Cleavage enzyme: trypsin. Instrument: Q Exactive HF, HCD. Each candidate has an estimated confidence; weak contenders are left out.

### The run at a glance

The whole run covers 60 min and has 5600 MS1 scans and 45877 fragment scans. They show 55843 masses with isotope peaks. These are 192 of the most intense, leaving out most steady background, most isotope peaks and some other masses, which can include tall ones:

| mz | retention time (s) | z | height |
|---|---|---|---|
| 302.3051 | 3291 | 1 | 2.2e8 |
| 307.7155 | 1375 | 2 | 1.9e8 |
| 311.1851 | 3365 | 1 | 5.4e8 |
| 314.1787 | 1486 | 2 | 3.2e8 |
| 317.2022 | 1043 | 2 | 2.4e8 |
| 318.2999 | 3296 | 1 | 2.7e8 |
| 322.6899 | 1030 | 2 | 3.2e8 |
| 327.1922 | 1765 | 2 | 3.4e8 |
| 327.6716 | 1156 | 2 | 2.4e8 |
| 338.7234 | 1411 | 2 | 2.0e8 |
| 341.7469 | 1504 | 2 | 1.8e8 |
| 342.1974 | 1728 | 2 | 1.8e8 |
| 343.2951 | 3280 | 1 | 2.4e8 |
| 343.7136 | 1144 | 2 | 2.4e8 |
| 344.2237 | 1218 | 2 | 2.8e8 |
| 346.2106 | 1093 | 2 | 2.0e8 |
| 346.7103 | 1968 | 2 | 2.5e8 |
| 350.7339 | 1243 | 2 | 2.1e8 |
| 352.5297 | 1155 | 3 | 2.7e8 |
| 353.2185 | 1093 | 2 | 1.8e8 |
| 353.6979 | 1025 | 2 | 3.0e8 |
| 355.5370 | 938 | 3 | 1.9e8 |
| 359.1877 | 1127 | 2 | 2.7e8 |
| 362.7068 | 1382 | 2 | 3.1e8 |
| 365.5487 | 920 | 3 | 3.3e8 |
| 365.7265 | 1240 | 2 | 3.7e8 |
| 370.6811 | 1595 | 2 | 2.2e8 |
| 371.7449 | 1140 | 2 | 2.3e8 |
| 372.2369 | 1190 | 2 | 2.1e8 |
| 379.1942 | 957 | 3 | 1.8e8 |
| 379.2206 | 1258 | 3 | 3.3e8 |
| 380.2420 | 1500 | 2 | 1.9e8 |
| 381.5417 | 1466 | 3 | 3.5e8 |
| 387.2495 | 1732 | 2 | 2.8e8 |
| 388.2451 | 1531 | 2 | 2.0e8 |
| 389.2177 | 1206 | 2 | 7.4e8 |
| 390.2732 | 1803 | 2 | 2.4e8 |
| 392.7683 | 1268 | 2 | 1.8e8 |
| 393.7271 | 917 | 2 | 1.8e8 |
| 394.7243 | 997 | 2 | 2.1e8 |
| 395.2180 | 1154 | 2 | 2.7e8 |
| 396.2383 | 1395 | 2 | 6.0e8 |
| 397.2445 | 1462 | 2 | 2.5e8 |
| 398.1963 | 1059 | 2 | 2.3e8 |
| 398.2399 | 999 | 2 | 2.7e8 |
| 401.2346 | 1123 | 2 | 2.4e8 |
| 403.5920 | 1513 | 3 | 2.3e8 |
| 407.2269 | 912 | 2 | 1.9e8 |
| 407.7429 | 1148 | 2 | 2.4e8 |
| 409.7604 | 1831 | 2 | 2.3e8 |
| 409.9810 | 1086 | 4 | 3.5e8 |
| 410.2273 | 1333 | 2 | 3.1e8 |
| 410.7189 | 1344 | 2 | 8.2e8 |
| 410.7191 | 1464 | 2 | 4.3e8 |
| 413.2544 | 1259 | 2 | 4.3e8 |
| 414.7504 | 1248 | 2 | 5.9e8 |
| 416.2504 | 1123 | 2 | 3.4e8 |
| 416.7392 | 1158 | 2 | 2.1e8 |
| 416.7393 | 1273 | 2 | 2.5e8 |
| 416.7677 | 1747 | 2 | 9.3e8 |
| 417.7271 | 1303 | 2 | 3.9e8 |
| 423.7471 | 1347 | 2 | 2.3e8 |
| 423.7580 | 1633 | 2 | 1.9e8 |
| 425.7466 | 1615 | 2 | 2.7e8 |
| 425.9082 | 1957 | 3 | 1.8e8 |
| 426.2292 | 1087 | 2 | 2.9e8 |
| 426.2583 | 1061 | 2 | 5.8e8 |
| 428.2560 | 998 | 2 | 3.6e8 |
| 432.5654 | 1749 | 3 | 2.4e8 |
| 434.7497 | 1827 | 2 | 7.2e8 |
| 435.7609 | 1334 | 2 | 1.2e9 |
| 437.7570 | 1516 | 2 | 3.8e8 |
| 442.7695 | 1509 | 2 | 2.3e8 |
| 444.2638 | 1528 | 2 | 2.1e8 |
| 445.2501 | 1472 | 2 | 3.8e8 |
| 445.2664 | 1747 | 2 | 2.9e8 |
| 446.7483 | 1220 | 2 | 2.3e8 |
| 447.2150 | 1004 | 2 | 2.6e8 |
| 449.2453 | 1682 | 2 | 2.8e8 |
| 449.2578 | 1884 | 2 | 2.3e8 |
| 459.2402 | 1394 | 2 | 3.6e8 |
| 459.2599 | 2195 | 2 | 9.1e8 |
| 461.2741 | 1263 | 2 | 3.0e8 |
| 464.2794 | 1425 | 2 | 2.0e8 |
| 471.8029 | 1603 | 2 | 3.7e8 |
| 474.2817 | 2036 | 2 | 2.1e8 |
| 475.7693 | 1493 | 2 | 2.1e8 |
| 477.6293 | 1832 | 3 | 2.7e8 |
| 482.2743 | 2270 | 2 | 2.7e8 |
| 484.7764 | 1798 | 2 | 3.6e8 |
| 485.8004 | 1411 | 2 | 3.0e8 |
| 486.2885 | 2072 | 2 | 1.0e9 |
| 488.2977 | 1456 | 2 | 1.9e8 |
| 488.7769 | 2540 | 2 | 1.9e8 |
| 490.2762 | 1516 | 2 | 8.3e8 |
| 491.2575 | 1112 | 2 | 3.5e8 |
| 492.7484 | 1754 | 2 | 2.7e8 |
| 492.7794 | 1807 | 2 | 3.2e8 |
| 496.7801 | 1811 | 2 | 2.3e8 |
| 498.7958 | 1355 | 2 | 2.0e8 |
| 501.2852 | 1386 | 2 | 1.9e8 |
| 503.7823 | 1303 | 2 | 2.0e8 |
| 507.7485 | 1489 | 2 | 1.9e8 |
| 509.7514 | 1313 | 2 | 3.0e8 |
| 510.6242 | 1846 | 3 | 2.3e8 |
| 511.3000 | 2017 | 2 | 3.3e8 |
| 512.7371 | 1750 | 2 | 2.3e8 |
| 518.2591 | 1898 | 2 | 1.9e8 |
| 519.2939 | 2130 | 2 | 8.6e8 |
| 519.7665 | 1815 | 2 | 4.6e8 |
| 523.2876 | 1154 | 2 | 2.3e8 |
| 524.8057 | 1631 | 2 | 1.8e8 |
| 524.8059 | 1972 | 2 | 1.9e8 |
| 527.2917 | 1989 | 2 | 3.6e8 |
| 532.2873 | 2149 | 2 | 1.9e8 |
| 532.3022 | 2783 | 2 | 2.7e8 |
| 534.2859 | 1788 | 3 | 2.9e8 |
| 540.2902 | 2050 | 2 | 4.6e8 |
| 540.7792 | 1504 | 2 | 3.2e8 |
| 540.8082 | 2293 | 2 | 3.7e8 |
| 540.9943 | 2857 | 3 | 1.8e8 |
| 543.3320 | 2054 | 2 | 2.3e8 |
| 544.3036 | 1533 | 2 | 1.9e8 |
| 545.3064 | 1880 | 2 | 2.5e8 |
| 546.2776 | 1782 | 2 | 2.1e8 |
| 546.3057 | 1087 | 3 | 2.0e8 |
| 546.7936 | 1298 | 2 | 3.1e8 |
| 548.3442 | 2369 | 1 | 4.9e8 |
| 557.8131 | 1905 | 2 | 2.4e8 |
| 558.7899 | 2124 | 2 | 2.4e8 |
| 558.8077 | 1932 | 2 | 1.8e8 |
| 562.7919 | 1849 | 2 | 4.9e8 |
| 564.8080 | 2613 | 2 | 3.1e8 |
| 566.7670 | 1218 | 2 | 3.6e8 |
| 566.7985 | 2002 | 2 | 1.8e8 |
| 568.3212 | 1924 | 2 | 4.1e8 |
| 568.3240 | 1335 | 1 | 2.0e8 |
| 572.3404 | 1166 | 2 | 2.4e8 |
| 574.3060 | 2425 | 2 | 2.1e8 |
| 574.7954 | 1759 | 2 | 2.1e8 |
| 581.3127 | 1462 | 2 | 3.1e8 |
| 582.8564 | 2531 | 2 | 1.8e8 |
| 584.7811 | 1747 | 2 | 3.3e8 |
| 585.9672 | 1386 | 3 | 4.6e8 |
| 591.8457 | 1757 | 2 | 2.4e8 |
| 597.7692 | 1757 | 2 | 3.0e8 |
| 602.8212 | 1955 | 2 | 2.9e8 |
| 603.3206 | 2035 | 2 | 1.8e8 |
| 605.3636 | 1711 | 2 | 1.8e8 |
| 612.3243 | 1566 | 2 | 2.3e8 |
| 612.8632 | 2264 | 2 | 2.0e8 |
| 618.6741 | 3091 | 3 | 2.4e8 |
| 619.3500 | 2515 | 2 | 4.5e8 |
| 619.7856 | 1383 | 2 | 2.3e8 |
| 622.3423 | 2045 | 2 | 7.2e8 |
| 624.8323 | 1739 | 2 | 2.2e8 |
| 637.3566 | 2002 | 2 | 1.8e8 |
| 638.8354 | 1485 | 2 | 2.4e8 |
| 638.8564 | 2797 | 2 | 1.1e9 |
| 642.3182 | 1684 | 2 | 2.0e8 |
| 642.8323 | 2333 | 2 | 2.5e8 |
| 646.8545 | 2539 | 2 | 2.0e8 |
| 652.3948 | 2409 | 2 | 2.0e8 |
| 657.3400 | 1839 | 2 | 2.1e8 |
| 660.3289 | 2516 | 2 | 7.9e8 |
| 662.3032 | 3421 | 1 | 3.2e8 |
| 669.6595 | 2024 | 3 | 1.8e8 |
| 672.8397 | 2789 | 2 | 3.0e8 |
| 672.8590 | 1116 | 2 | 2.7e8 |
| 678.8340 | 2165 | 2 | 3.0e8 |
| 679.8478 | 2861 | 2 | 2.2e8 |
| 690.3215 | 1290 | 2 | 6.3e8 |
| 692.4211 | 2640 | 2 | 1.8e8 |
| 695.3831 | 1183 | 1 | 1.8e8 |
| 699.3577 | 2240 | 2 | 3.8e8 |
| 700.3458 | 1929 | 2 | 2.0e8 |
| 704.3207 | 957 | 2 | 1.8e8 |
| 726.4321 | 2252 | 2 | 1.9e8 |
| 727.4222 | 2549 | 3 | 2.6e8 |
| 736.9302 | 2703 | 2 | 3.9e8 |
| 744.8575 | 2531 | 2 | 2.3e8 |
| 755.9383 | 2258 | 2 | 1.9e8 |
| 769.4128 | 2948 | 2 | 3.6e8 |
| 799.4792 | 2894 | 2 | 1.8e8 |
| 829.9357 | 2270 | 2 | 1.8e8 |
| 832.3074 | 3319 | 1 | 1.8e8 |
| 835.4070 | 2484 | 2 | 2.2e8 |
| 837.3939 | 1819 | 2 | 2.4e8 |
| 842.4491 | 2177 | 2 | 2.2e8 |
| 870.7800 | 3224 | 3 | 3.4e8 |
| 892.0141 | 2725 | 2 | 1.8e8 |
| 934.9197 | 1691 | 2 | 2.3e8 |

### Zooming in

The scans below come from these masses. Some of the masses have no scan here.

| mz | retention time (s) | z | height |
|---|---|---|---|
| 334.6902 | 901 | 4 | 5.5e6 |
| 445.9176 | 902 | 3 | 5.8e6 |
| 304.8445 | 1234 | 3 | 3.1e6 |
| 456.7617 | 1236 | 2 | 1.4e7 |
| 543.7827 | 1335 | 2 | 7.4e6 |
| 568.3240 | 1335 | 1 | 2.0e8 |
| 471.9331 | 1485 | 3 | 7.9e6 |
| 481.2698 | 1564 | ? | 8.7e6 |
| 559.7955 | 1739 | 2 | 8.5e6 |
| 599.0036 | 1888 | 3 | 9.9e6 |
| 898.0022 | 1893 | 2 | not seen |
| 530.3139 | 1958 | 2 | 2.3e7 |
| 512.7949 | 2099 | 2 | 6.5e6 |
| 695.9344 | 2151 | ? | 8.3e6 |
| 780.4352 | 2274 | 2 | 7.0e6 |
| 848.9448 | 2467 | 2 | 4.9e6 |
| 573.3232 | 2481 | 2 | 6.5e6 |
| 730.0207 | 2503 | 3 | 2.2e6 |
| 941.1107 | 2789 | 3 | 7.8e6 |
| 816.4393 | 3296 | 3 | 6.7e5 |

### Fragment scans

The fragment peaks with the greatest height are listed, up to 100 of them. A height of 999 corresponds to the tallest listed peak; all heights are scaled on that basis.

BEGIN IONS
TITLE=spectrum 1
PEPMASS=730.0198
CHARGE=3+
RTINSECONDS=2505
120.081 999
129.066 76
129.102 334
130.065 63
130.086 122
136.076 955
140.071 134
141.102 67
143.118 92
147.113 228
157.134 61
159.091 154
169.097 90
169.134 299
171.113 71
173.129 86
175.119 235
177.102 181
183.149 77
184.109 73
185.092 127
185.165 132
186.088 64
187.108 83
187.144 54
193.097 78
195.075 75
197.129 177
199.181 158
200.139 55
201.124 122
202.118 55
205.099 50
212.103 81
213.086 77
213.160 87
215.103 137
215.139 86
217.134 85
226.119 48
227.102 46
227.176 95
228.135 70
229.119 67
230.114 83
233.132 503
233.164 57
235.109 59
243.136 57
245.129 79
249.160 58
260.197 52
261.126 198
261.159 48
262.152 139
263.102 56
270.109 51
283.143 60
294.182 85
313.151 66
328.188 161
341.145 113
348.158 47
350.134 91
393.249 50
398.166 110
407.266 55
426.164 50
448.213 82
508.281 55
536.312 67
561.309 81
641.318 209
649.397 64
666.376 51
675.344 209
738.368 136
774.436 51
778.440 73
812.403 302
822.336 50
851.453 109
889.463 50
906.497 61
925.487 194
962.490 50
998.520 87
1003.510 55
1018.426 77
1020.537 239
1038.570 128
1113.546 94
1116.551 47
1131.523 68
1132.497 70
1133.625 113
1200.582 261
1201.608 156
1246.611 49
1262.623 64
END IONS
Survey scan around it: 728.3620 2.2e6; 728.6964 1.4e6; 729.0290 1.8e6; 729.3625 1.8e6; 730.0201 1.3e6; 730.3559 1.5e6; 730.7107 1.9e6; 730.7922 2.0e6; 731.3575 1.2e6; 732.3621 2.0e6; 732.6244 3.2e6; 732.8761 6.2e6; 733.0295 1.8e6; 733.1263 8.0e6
Explained peaks:
| m/z | ion |
|---|---|
| 120.081 | immonium F |
| 136.076 | immonium Y |
| 175.119 | y1 |
| 186.088 | internal GAG |
| 202.118 | a2 |
| 212.103 | b2-H2O |
| 213.086 | b2-NH3 |
| 230.114 | b2 |
| 262.152 | y2 |
| 270.109 | b3-NH3 |
| 341.145 | b4-NH3 |
| 398.166 | b5-NH3 |
| 426.164 | internal YFD |
| 448.213 | y4 |
| 675.344 | y6 |
| 812.403 | y7 |
| 822.336 | b8-H2O |
| 925.487 | y8 |
| 1038.570 | y9 |
Best candidate: QTGAGYFDFYLLHNLGESR
Certainty: 99%
Probably mixed in: VDLLNQEIEFLK/2 at m/z 730.90, with y1 147.113, b2 215.103, y2 260.197, b3 328.188, y3 407.266, y4 536.312, y5 649.397, y6 778.440, y7 906.497, y8 1020.537, y9 1133.625, b10 1201.608

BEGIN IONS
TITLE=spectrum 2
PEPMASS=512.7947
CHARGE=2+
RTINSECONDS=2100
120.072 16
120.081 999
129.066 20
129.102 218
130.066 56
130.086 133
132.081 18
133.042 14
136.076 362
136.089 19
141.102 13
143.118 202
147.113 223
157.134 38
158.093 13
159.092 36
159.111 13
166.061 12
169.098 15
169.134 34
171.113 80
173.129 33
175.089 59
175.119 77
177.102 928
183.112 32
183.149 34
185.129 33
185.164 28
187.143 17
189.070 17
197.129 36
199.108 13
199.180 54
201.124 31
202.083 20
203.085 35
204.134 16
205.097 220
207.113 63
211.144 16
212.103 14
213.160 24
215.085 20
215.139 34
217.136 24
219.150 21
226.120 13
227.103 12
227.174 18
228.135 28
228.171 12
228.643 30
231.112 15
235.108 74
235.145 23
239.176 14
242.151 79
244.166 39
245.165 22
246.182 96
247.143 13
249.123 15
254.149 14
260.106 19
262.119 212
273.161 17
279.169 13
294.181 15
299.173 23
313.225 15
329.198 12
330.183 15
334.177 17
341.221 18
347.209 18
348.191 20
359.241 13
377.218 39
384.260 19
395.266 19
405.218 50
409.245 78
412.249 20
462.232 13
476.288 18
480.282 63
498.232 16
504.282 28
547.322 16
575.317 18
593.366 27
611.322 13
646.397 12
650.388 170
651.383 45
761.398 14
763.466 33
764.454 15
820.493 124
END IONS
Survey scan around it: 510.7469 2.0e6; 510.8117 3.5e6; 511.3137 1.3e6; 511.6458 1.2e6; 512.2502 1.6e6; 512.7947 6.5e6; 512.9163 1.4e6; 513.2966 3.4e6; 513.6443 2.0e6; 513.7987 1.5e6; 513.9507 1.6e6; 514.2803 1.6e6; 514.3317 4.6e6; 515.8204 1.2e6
Explained peaks:
| m/z | ion |
|---|---|
| 120.081 | immonium F |
| 129.102 | y1-H2O |
| 130.086 | y1-NH3 |
| 136.076 | immonium Y |
| 143.118 | internal GL-CO |
| 147.113 | y1 |
| 157.134 | internal LA-CO |
| 171.113 | internal GL |
| 177.102 | a2 |
| 185.129 | internal LA |
| 205.097 | b2 |
| 207.113 | internal AY-CO |
| 228.135 | internal GLG |
| 228.171 | y2-H2O |
| 235.108 | internal AY |
| 242.151 | internal GLA |
| 246.182 | y2 |
| 262.119 | b3 |
| 334.177 | internal AYV |
| 341.221 | internal GLGL |
| 348.191 | internal LAY |
| 409.245 | y3 |
| 480.282 | y4 |
| 504.282 | prec-NH3++ |
| 593.366 | y5 |
| 650.388 | y6 |
| 761.398 | b8-H2O |
| 763.466 | y7 |
| 820.493 | y8 |
Best candidate: GFGLGLAYVK
Certainty: 99%

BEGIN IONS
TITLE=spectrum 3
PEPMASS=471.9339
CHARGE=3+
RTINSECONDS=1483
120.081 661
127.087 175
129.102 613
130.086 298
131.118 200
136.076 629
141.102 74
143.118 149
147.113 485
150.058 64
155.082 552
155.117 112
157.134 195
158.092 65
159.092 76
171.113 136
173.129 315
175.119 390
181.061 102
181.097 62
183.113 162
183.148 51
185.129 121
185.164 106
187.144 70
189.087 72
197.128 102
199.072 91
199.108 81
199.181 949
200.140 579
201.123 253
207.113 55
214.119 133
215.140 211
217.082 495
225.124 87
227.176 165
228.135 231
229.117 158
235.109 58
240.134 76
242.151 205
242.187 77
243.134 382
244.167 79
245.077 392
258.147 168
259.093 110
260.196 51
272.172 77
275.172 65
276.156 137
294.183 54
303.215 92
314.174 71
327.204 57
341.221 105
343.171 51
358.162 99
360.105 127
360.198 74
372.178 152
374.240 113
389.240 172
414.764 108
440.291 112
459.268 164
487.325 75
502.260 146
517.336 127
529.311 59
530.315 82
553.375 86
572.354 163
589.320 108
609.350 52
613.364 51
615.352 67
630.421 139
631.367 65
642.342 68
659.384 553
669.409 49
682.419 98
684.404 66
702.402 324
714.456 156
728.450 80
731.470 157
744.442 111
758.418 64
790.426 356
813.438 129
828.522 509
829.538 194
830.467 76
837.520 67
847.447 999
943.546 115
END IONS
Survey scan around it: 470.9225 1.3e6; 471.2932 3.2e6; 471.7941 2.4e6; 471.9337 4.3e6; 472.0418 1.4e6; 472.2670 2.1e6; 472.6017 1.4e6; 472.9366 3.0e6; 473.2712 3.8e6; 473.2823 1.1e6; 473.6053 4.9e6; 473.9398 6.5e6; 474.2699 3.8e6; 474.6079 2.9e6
Explained peaks:
| m/z | ion |
|---|---|
| 129.102 | y1-H2O |
| 130.086 | y1-NH3 |
| 147.113 | y1 |
| 199.181 | a2 |
| 227.176 | b2 |
| 258.147 | y2-H2O |
| 276.156 | y2 |
| 389.240 | y3 |
| 414.764 | y7++ |
| 517.336 | y4 |
| 630.421 | y5 |
| 642.342 | y11-NH3++ |
| 731.470 | y6 |
| 828.522 | y7 |
| 943.546 | y8 |
Best candidate: LIDEDPTLKLEK
Certainty: 99%

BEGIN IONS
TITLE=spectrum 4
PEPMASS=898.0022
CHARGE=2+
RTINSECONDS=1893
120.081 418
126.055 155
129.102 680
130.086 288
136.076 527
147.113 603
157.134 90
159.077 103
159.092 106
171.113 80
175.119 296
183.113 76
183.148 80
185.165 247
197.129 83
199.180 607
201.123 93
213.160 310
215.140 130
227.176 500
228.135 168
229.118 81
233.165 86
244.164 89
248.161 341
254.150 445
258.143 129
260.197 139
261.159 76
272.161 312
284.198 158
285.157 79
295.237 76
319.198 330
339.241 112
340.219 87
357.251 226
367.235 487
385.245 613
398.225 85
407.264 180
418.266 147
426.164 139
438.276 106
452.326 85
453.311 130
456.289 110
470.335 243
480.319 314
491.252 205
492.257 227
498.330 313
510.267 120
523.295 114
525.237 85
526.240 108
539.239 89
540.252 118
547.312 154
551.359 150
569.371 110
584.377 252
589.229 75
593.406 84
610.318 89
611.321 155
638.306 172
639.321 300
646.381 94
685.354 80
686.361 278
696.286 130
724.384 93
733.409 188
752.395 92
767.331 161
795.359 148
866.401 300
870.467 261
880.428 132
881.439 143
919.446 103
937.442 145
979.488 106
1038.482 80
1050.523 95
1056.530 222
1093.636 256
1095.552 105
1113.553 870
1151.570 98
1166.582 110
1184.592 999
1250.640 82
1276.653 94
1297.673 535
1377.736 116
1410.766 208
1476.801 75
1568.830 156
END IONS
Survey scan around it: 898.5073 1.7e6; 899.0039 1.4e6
Explained peaks:
| m/z | ion |
|---|---|
| 129.102 | y1-H2O |
| 130.086 | y1-NH3 |
| 147.113 | y1 |
| 159.077 | internal GT |
| 171.113 | internal LG |
| 197.129 | internal TL-H2O |
| 199.180 | a2 |
| 201.123 | internal VE-CO |
| 215.140 | internal TL |
| 227.176 | b2 |
| 229.118 | internal VE |
| 248.161 | y2 |
| 254.150 | internal LGT-H2O |
| 272.161 | internal LGT |
| 284.198 | b3 |
| 319.198 | y3 |
| 357.251 | a4 |
| 367.235 | b4-H2O |
| 385.245 | b4 |
| 418.266 | y4 |
| 470.335 | a5 |
| 480.319 | b5-H2O |
| 491.252 | y9-H2O++ |
| 498.330 | b5 |
| 547.312 | y5 |
| 593.406 | b6-H2O |
| 646.381 | y6 |
| 733.409 | y7 |
| 870.467 | y8 |
| 1056.530 | y10 |
| 1095.552 | y11-H2O |
| 1113.553 | y11 |
| 1166.582 | y12-H2O |
| 1184.592 | y12 |
| 1297.673 | y13 |
| 1377.736 | b14 |
| 1410.766 | y14 |
| 1476.801 | b15 |
| 1568.830 | y16 |
Best candidate: ILGTLLAGGEHSVEVATK
Certainty: 99%

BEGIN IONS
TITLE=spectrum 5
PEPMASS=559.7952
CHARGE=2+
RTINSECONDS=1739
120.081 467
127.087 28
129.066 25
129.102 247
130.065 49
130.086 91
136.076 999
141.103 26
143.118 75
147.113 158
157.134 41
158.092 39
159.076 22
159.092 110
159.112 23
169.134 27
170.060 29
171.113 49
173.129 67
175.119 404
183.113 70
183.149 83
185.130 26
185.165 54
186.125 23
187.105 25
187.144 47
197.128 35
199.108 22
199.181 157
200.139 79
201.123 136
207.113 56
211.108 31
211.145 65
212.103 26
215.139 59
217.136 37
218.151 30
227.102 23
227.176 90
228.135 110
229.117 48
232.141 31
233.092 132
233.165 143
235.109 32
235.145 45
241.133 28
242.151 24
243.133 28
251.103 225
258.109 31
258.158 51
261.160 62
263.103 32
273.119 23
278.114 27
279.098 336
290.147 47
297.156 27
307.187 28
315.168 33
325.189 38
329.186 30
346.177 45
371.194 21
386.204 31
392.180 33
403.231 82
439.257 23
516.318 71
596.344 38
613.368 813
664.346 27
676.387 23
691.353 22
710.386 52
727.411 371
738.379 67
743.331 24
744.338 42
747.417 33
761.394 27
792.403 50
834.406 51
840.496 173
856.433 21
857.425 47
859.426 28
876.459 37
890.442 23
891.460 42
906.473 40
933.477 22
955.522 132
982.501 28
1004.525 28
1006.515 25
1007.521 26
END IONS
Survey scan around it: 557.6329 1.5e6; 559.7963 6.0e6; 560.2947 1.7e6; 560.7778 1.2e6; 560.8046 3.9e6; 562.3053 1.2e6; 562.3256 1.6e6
Explained peaks:
| m/z | ion |
|---|---|
| 136.076 | immonium Y |
| 158.092 | y1-NH3 |
| 175.119 | y1 |
| 183.149 | internal PI-CO |
| 199.181 | internal II-CO |
| 200.139 | internal IN-CO |
| 201.123 | internal DI-CO |
| 211.145 | internal PI |
| 212.103 | internal NP |
| 227.176 | internal II |
| 228.135 | internal IN |
| 229.117 | internal DI |
| 251.103 | a2 |
| 273.119 | y2-NH3 |
| 279.098 | b2 |
| 290.147 | y2 |
| 307.187 | y5++ |
| 325.189 | internal INP |
| 386.204 | y3-NH3 |
| 392.180 | b3 |
| 403.231 | y3 |
| 439.257 | internal PIID |
| 516.318 | y4 |
| 596.344 | y5-NH3 |
| 613.368 | y5 |
| 710.386 | y6-NH3 |
| 727.411 | y6 |
| 840.496 | y7 |
| 955.522 | y8 |
Best candidate: YDINPIIDR
Certainty: 99%

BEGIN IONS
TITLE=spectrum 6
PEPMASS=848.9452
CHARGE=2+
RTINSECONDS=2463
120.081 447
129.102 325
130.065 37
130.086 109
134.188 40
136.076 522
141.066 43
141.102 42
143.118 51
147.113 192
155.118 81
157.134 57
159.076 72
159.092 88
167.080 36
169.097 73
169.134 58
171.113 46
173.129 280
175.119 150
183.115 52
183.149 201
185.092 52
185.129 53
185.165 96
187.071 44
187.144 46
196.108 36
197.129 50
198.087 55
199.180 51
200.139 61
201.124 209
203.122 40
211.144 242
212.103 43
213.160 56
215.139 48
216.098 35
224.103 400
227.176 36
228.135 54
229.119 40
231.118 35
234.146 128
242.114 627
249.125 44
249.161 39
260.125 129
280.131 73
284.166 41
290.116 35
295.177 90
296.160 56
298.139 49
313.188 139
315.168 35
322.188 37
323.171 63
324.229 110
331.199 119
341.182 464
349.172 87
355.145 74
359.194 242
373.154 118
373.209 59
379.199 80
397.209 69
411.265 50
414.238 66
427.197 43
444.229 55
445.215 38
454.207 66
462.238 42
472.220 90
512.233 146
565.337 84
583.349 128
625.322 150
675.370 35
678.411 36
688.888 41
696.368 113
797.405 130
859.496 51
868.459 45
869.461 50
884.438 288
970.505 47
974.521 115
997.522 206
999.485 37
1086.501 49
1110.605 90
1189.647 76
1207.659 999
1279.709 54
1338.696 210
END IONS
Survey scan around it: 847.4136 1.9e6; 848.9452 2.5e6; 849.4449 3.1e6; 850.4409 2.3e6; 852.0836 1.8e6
Explained peaks:
| m/z | ion |
|---|---|
| 129.102 | y1-H2O |
| 130.086 | y1-NH3 |
| 136.076 | immonium Y |
| 141.066 | b2-H2O |
| 147.113 | y1 |
| 157.134 | internal AL-CO |
| 159.076 | b2 |
| 173.129 | internal TV-CO |
| 183.115 | internal TV-H2O |
| 183.149 | internal PL-CO |
| 185.129 | internal AL |
| 199.180 | internal LL-CO |
| 201.124 | internal TV |
| 203.122 | internal VM-CO |
| 211.144 | internal PL |
| 227.176 | internal LL |
| 231.118 | internal VM |
| 234.146 | y2 |
| 242.114 | b3-H2O |
| 260.125 | b3 |
| 324.229 | internal PLL |
| 331.199 | a4 |
| 341.182 | b4-H2O |
| 349.172 | y3 |
| 359.194 | b4 |
| 373.209 | internal LSTA |
| 472.220 | b5-H2O |
| 512.233 | y4 |
| 583.349 | internal PLLSTA |
| 625.322 | y5 |
| 797.405 | y7 |
| 884.438 | y8 |
| 997.522 | y9 |
| 1110.605 | y10 |
| 1189.647 | y11-H2O |
| 1207.659 | y11 |
| 1338.696 | y12 |
Best candidate: GTTVMPLLSTALYDSK
Certainty: 99%

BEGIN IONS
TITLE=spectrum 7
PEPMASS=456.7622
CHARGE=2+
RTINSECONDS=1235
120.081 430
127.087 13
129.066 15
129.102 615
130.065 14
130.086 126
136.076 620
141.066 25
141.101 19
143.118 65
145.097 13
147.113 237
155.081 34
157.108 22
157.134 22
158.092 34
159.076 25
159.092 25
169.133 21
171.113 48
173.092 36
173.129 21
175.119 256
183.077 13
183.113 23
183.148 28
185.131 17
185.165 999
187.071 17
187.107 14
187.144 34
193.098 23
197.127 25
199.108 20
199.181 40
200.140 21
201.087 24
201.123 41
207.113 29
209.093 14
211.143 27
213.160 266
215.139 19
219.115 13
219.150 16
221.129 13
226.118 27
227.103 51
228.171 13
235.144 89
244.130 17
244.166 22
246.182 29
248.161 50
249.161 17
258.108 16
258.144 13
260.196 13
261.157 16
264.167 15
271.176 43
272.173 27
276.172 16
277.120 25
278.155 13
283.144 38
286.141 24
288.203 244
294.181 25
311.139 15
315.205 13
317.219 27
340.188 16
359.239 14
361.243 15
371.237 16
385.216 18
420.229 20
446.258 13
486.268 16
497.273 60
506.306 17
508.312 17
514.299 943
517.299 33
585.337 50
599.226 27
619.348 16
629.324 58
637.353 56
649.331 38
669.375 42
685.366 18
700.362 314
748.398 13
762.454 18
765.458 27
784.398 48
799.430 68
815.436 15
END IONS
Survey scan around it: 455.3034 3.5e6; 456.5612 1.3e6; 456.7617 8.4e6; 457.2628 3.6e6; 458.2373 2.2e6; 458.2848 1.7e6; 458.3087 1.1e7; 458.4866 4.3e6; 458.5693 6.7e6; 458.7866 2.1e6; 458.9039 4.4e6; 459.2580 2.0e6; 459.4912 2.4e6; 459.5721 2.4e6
Explained peaks:
| m/z | ion |
|---|---|
| 157.108 | y1-H2O |
| 158.092 | y1-NH3 |
| 159.076 | internal DA-CO |
| 175.119 | y1 |
| 185.165 | a2 |
| 187.071 | internal DA |
| 199.108 | internal PE-CO |
| 209.093 | internal PE-H2O |
| 213.160 | b2 |
| 227.103 | internal PE |
| 271.176 | y2-NH3 |
| 288.203 | y2 |
| 340.188 | internal PEL |
| 497.273 | y4-NH3 |
| 514.299 | y4 |
| 585.337 | y5 |
| 700.362 | y6 |
Best candidate: VLDAPELR
Certainty: 95%

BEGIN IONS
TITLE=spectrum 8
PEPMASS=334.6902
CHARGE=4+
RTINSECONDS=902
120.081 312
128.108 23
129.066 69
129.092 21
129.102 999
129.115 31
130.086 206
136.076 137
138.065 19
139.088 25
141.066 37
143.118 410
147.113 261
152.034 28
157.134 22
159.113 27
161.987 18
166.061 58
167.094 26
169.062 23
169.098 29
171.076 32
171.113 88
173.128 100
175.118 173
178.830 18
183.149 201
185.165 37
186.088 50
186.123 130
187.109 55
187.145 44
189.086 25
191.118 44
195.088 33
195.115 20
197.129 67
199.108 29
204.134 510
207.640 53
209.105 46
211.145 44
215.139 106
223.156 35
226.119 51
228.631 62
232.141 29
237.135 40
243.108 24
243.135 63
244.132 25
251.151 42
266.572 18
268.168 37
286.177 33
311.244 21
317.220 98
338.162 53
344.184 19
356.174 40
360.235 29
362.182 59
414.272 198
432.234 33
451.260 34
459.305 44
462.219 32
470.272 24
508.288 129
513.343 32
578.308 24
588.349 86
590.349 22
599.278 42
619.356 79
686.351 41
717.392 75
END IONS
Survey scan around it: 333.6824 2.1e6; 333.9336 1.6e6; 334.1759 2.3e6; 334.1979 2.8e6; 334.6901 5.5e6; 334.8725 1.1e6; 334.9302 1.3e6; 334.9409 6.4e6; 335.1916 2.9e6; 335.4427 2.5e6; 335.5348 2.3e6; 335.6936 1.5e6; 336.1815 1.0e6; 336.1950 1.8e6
Explained peaks:
| m/z | ion |
|---|---|
| 129.102 | y1-H2O |
| 130.086 | y1-NH3 |
| 147.113 | y1 |
| 159.113 | y3++ |
| 186.123 | y2-H2O |
| 187.109 | y2-NH3 |
| 189.086 | a2 |
| 204.134 | y2 |
| 207.640 | y4++ |
| 243.108 | internal AGN |
| 268.168 | internal PIG |
| 317.220 | y3 |
| 414.272 | y4 |
| 513.343 | y5 |
| 686.351 | b7 |
Best candidate: TDKAGNVHVPIGK
Certainty: 99%

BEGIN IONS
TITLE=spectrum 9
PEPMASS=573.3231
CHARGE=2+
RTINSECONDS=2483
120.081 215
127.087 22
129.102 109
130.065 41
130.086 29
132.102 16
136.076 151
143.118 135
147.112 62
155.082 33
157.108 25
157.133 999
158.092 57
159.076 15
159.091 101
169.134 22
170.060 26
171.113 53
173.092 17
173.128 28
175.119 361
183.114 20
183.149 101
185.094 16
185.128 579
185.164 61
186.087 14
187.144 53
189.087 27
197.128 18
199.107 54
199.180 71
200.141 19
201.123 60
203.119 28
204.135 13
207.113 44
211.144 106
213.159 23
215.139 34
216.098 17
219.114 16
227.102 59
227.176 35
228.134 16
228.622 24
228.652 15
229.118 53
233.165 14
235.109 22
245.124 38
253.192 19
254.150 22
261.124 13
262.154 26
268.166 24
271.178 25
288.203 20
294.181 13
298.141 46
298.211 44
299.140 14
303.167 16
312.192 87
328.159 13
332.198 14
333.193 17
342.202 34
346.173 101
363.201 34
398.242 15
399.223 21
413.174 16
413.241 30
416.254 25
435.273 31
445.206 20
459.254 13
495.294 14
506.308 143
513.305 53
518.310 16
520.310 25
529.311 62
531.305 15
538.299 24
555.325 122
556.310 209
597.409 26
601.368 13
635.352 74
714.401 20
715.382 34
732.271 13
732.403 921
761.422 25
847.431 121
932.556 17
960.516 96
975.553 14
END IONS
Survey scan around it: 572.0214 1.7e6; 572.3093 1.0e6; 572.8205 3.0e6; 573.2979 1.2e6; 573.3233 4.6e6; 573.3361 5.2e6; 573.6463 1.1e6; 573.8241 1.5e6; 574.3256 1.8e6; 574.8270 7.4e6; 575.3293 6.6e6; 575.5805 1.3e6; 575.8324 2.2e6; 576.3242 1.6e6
Explained peaks:
| m/z | ion |
|---|---|
| 120.081 | immonium F |
| 157.108 | y1-H2O |
| 157.133 | a2 |
| 158.092 | y1-NH3 |
| 175.119 | y1 |
| 185.128 | b2 |
| 199.107 | internal PE-CO |
| 199.180 | internal LL-CO |
| 201.123 | internal LD-CO |
| 219.114 | internal AF |
| 227.102 | internal PE |
| 227.176 | internal LL |
| 229.118 | internal LD |
| 271.178 | y2-NH3 |
| 288.203 | y2 |
| 298.141 | internal PEA |
| 298.211 | b3 |
| 332.198 | internal AFL |
| 342.202 | internal LLD |
| 413.241 | b4 |
| 435.273 | y3 |
| 445.206 | internal PEAF |
| 506.308 | y4 |
| 635.352 | y5 |
| 715.382 | y6-NH3 |
| 732.403 | y6 |
| 847.431 | y7 |
| 960.516 | y8 |
Best candidate: ALLDPEAFLR as its M+1 isotope
Certainty: 99%

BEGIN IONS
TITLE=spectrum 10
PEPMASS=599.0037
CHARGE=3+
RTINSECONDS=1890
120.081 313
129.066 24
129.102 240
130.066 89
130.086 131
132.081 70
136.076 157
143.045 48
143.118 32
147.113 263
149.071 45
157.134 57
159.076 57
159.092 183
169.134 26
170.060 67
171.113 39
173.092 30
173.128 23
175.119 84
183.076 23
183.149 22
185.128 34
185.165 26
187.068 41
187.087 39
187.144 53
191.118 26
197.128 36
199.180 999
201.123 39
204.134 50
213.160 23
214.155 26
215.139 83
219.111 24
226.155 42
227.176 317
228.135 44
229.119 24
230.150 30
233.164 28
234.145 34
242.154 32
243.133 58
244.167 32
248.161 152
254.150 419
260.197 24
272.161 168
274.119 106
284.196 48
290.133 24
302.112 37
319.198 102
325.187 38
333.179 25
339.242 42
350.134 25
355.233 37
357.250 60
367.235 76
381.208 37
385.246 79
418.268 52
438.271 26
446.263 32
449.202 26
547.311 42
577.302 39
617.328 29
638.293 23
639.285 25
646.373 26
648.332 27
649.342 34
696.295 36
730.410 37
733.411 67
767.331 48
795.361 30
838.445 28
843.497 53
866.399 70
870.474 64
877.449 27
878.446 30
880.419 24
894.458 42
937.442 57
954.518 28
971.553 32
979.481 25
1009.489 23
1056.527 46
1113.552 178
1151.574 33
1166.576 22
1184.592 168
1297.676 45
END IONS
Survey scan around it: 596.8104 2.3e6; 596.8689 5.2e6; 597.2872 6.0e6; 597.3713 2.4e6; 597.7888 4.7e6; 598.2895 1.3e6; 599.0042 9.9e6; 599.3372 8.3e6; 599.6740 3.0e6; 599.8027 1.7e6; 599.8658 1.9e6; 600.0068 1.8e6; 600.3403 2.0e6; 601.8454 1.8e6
Same neutral mass as scan 4, in a different charge state and at about the same time. Recurring here: scan 4's y5, y6, y7, y8, y10, y11, y12 and y13.
Explained peaks:
| m/z | ion |
|---|---|
| 129.066 | internal AG |
| 129.102 | y1-H2O |
| 130.086 | y1-NH3 |
| 143.118 | internal LG-CO |
| 147.113 | y1 |
| 157.134 | internal LA-CO |
| 159.076 | internal GT |
| 171.113 | internal LG |
| 173.092 | internal AT |
| 185.128 | internal LA |
| 187.144 | internal TL-CO |
| 197.128 | internal TL-H2O |
| 199.180 | a2 |
| 201.123 | y4-NH3++ |
| 215.139 | internal TL |
| 227.176 | b2 |
| 229.119 | internal VE |
| 230.150 | y2-H2O |
| 248.161 | y2 |
| 254.150 | internal LGT-H2O |
| 272.161 | internal LGT |
| 284.196 | b3 |
| 319.198 | y3 |
| 355.233 | internal LLAG |
| 357.250 | a4 |
| 367.235 | b4-H2O |
| 385.246 | b4 |
| 418.268 | y4 |
| 547.311 | y5 |
| 646.373 | y6 |
| 649.342 | y13++ |
| 733.411 | y7 |
| 870.474 | y8 |
| 1056.527 | y10 |
| 1113.552 | y11 |
| 1166.576 | y12-H2O |
| 1184.592 | y12 |
| 1297.676 | y13 |
Best candidate: ILGTLLAGGEHSVEVATK
Certainty: 99%

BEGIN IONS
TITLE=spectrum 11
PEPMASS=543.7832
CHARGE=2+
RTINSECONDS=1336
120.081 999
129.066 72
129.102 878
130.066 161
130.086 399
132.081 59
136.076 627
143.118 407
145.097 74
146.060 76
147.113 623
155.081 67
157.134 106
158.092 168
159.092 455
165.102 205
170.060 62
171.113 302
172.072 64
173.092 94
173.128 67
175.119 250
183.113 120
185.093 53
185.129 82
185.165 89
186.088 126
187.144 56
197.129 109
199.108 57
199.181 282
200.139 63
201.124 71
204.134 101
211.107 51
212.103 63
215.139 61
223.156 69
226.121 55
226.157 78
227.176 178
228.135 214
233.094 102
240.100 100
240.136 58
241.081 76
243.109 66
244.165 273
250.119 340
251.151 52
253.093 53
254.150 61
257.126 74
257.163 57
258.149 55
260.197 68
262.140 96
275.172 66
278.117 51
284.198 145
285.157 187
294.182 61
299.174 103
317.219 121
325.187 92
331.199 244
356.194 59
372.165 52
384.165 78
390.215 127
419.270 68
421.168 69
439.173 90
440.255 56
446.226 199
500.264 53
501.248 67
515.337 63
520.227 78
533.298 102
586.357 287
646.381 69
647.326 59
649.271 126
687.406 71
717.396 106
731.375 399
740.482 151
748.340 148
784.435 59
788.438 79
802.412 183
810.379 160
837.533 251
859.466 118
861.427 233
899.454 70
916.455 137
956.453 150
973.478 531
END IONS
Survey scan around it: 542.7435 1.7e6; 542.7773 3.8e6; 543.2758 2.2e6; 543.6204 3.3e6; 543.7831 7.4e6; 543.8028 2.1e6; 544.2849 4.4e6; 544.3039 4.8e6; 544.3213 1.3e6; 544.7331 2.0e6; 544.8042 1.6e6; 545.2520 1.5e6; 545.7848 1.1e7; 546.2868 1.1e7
Explained peaks: no assignments
Best candidate: unassigned

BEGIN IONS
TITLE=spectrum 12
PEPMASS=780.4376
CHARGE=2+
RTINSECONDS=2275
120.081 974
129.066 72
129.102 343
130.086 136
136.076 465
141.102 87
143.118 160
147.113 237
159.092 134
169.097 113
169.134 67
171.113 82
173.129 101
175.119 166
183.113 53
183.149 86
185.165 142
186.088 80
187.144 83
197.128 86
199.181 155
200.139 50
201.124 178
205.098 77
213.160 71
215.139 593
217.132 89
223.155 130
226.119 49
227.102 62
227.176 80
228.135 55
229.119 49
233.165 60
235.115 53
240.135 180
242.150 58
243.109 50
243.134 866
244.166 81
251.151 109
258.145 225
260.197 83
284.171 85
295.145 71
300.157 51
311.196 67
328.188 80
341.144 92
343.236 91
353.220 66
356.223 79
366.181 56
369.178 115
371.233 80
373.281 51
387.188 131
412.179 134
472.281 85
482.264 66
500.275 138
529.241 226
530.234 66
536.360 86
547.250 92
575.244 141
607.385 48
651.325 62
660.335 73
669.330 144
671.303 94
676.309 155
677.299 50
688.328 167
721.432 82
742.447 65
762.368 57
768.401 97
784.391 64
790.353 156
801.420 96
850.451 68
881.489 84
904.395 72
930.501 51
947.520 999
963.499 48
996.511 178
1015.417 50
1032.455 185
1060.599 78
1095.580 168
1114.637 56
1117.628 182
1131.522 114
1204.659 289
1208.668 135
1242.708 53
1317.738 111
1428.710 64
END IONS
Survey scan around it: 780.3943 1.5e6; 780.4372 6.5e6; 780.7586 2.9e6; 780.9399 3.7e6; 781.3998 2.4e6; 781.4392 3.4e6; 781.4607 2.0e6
Explained peaks:
| m/z | ion |
|---|---|
| 129.102 | y1-H2O |
| 130.086 | y1-NH3 |
| 136.076 | immonium Y |
| 147.113 | y1 |
| 215.139 | a2 |
| 240.135 | internal ISG-H2O |
| 243.134 | b2 |
| 258.145 | internal ISG |
| 260.197 | y2 |
| 341.144 | internal PEN |
| 356.223 | b3 |
| 373.281 | y3 |
| 387.188 | internal EISG |
| 472.281 | a5 |
| 482.264 | b5-H2O |
| 500.275 | b5 |
| 575.244 | internal PENAY |
| 607.385 | y5 |
| 688.328 | internal PENAYL |
| 721.432 | y6 |
| 930.501 | y8-NH3 |
| 947.520 | y8 |
| 1060.599 | y9 |
| 1117.628 | y10 |
| 1204.659 | y11 |
| 1317.738 | y12 |
Best candidate: LEISGLPENAYLLK
Certainty: 99%
Probably mixed in: HIDYFNNQVIVDLVEQQHK/3 at m/z 780.40, with b2 251.151, y2 284.171, b3 366.181, b4 529.241, y5 669.330, b5 676.309, y6 768.401, b6 790.353, y7 881.489, b7 904.395, y8 996.511, b8 1032.455, y9 1095.580, b9 1131.522, y10 1208.668

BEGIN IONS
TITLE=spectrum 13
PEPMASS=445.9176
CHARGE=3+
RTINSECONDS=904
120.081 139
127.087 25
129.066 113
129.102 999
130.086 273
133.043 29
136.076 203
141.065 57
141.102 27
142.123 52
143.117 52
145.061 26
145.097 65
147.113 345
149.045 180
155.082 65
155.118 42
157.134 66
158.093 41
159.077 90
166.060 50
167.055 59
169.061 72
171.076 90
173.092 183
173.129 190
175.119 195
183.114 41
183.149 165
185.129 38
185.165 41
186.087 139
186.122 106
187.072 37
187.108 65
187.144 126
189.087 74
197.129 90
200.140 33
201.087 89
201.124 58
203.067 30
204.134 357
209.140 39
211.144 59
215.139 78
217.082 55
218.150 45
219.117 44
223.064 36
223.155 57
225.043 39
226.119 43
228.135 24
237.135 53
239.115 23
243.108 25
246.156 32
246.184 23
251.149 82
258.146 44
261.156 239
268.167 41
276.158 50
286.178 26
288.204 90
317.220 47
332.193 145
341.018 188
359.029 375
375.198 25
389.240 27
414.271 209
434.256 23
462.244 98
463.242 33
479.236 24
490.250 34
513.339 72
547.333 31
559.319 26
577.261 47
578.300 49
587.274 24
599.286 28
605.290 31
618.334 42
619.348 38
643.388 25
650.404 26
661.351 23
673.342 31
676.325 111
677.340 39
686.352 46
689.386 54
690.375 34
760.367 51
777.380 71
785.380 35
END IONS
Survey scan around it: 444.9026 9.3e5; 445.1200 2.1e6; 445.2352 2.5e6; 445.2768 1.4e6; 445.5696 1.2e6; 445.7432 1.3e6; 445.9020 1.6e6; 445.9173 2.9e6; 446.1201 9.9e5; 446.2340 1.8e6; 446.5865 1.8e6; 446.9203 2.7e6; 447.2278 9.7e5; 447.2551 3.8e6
The same neutral mass as scan 8, at another charge and at about the same time. The peaks in common include scan 8's b7, y1, y2, y3, y4 and y5.
Explained peaks:
| m/z | ion |
|---|---|
| 129.102 | y1-H2O |
| 130.086 | y1-NH3 |
| 147.113 | y1 |
| 173.092 | b3++ |
| 186.122 | y2-H2O |
| 187.108 | y2-NH3 |
| 189.087 | a2 |
| 204.134 | y2 |
| 217.082 | b2 |
| 243.108 | internal AGN |
| 268.167 | internal PIG |
| 317.220 | y3 |
| 414.271 | y4 |
| 513.339 | y5 |
| 587.274 | b6 |
| 650.404 | y6 |
| 686.352 | b7 |
Best candidate: TDKAGNVHVPIGK
Certainty: 99%

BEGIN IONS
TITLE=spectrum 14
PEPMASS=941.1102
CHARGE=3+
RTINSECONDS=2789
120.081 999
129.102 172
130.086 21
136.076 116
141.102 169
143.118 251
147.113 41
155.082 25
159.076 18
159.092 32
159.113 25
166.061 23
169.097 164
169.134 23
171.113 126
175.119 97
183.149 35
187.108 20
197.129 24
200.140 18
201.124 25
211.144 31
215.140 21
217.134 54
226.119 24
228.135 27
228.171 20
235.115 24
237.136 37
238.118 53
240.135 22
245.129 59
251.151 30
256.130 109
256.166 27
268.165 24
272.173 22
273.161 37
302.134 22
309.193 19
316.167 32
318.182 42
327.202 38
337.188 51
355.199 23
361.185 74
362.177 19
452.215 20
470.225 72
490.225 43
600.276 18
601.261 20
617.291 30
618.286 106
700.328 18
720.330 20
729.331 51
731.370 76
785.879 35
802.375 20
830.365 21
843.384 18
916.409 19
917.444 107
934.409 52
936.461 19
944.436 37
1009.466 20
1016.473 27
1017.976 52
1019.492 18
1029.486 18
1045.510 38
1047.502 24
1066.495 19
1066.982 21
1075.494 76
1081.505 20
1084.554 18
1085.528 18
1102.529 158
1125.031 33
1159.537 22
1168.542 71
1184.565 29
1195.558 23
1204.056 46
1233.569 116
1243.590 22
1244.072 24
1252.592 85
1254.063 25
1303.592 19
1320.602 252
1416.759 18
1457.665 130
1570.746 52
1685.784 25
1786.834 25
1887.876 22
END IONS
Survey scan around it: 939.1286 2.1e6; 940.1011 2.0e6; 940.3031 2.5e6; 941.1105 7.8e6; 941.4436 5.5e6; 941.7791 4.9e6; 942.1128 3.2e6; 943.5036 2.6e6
Explained peaks: no assignments
Best candidate: none found

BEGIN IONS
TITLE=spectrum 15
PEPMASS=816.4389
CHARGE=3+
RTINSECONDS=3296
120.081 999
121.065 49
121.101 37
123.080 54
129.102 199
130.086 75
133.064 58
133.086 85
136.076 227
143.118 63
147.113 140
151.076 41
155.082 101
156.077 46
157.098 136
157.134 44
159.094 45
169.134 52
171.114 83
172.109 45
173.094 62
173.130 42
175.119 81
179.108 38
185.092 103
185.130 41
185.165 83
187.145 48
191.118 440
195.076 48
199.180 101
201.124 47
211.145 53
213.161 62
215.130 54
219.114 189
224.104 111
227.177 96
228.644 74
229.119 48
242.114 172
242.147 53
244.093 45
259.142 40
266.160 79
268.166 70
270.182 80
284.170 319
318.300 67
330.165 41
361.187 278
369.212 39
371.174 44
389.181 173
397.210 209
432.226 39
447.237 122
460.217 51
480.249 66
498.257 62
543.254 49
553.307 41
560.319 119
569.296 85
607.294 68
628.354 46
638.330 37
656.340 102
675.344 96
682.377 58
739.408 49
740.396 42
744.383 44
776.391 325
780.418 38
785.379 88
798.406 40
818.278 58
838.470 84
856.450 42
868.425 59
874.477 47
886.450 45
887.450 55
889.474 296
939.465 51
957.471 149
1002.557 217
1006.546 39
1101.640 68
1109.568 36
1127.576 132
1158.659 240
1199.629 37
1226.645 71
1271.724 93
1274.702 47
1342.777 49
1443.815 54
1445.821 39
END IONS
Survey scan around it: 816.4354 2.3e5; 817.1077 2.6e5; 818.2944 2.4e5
Explained peaks:
| m/z | ion |
|---|---|
| 120.081 | immonium F |
| 129.102 | y1-H2O |
| 130.086 | y1-NH3 |
| 136.076 | immonium Y |
| 143.118 | internal GL-CO |
| 147.113 | y1 |
| 155.082 | internal PG |
| 157.098 | internal GV |
| 157.134 | internal AL-CO |
| 171.114 | internal GL |
| 185.092 | internal PS |
| 185.130 | internal AL |
| 185.165 | internal VL-CO |
| 191.118 | a2 |
| 199.180 | internal LL-CO |
| 201.124 | internal DL-CO |
| 213.161 | internal VL |
| 219.114 | b2 |
| 224.104 | internal PSG-H2O |
| 227.177 | internal LL |
| 229.119 | internal DL |
| 242.114 | internal PSG |
| 266.160 | y2-H2O |
| 268.166 | internal PGL |
| 270.182 | internal LGV |
| 284.170 | y2 |
| 330.165 | internal LTD |
| 389.181 | internal PSGF |
| 397.210 | internal PGLE |
| 432.226 | a5 |
| 447.237 | y3 |
| 460.217 | b5 |
| 498.257 | internal PGLET |
| 543.254 | internal PSGFPG |
| 560.319 | y4 |
| 569.296 | internal PGLETA |
| 607.294 | b6 |
| 675.344 | y5 |
| 776.391 | y6 |
| 856.450 | b9-H2O |
| 889.474 | y7 |
| 1002.557 | y8 |
| 1101.640 | y9 |
| 1158.659 | y10 |
| 1271.724 | y11 |
| 1342.777 | y12 |
| 1443.815 | y13 |
Best candidate: FAPSGFPGLETALGVLLTDLYHK as its M+1 isotope
Certainty: 99%

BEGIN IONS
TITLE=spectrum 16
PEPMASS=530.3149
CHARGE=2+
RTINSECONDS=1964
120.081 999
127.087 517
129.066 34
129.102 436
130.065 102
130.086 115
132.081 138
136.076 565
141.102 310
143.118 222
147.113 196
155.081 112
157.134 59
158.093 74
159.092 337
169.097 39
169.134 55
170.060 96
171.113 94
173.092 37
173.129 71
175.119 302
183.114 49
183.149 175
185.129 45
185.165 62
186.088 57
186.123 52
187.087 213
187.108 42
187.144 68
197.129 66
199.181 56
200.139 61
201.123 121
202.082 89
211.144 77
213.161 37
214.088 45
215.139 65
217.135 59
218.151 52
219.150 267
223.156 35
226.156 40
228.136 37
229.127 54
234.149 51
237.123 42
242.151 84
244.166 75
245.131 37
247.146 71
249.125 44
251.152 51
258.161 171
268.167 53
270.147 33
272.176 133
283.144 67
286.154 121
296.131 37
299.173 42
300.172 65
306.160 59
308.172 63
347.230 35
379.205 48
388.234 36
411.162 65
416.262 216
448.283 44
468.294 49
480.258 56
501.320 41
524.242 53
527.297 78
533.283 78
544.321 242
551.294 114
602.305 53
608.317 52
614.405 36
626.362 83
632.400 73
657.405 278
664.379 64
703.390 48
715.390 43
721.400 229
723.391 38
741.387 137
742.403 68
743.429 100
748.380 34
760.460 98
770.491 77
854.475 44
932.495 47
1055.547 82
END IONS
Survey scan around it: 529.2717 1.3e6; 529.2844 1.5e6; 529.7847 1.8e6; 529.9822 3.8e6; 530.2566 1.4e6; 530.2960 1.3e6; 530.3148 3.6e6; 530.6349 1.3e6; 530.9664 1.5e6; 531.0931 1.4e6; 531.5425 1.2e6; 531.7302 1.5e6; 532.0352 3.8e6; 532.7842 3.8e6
Explained peaks:
| m/z | ion |
|---|---|
| 129.102 | y1-H2O |
| 130.086 | y1-NH3 |
| 147.113 | y1 |
| 159.092 | immonium W |
| 234.149 | y2 |
| 272.176 | a2 |
| 300.172 | b2 |
| 347.230 | y3 |
| 448.283 | y4 |
| 632.400 | y6 |
| 743.429 | y7-NH3 |
| 760.460 | y7 |
Best candidate: LWQALTLSK
Certainty: 90%
Probably mixed in: VWFVSNIDGTHIAK/3 at m/z 529.62, with y2 218.151, b2 286.154, y4 468.294, y6 626.362, y7 741.387, y8 854.475, y10 1055.547

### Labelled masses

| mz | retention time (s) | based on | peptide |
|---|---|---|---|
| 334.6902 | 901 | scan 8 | TDKAGNVHVPIGK |
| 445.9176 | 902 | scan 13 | TDKAGNVHVPIGK |
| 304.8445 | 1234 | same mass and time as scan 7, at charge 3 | VLDAPELR |
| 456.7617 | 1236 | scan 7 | VLDAPELR |
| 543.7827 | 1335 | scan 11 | unassigned |
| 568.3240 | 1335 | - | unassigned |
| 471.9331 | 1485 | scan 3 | LIDEDPTLKLEK |
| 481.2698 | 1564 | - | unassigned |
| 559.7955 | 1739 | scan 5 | YDINPIIDR |
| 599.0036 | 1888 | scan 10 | ILGTLLAGGEHSVEVATK |
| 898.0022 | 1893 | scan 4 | ILGTLLAGGEHSVEVATK |
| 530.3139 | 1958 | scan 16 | LWQALTLSK |
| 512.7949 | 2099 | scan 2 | GFGLGLAYVK |
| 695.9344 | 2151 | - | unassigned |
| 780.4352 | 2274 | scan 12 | LEISGLPENAYLLK |
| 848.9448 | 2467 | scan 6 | GTTVMPLLSTALYDSK |
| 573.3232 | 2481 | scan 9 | ALLDPEAFLR as its M+1 isotope |
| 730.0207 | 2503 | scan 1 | QTGAGYFDFYLLHNLGESR |
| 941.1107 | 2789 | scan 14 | unassigned |
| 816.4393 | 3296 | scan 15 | FAPSGFPGLETALGVLLTDLYHK as its M+1 isotope |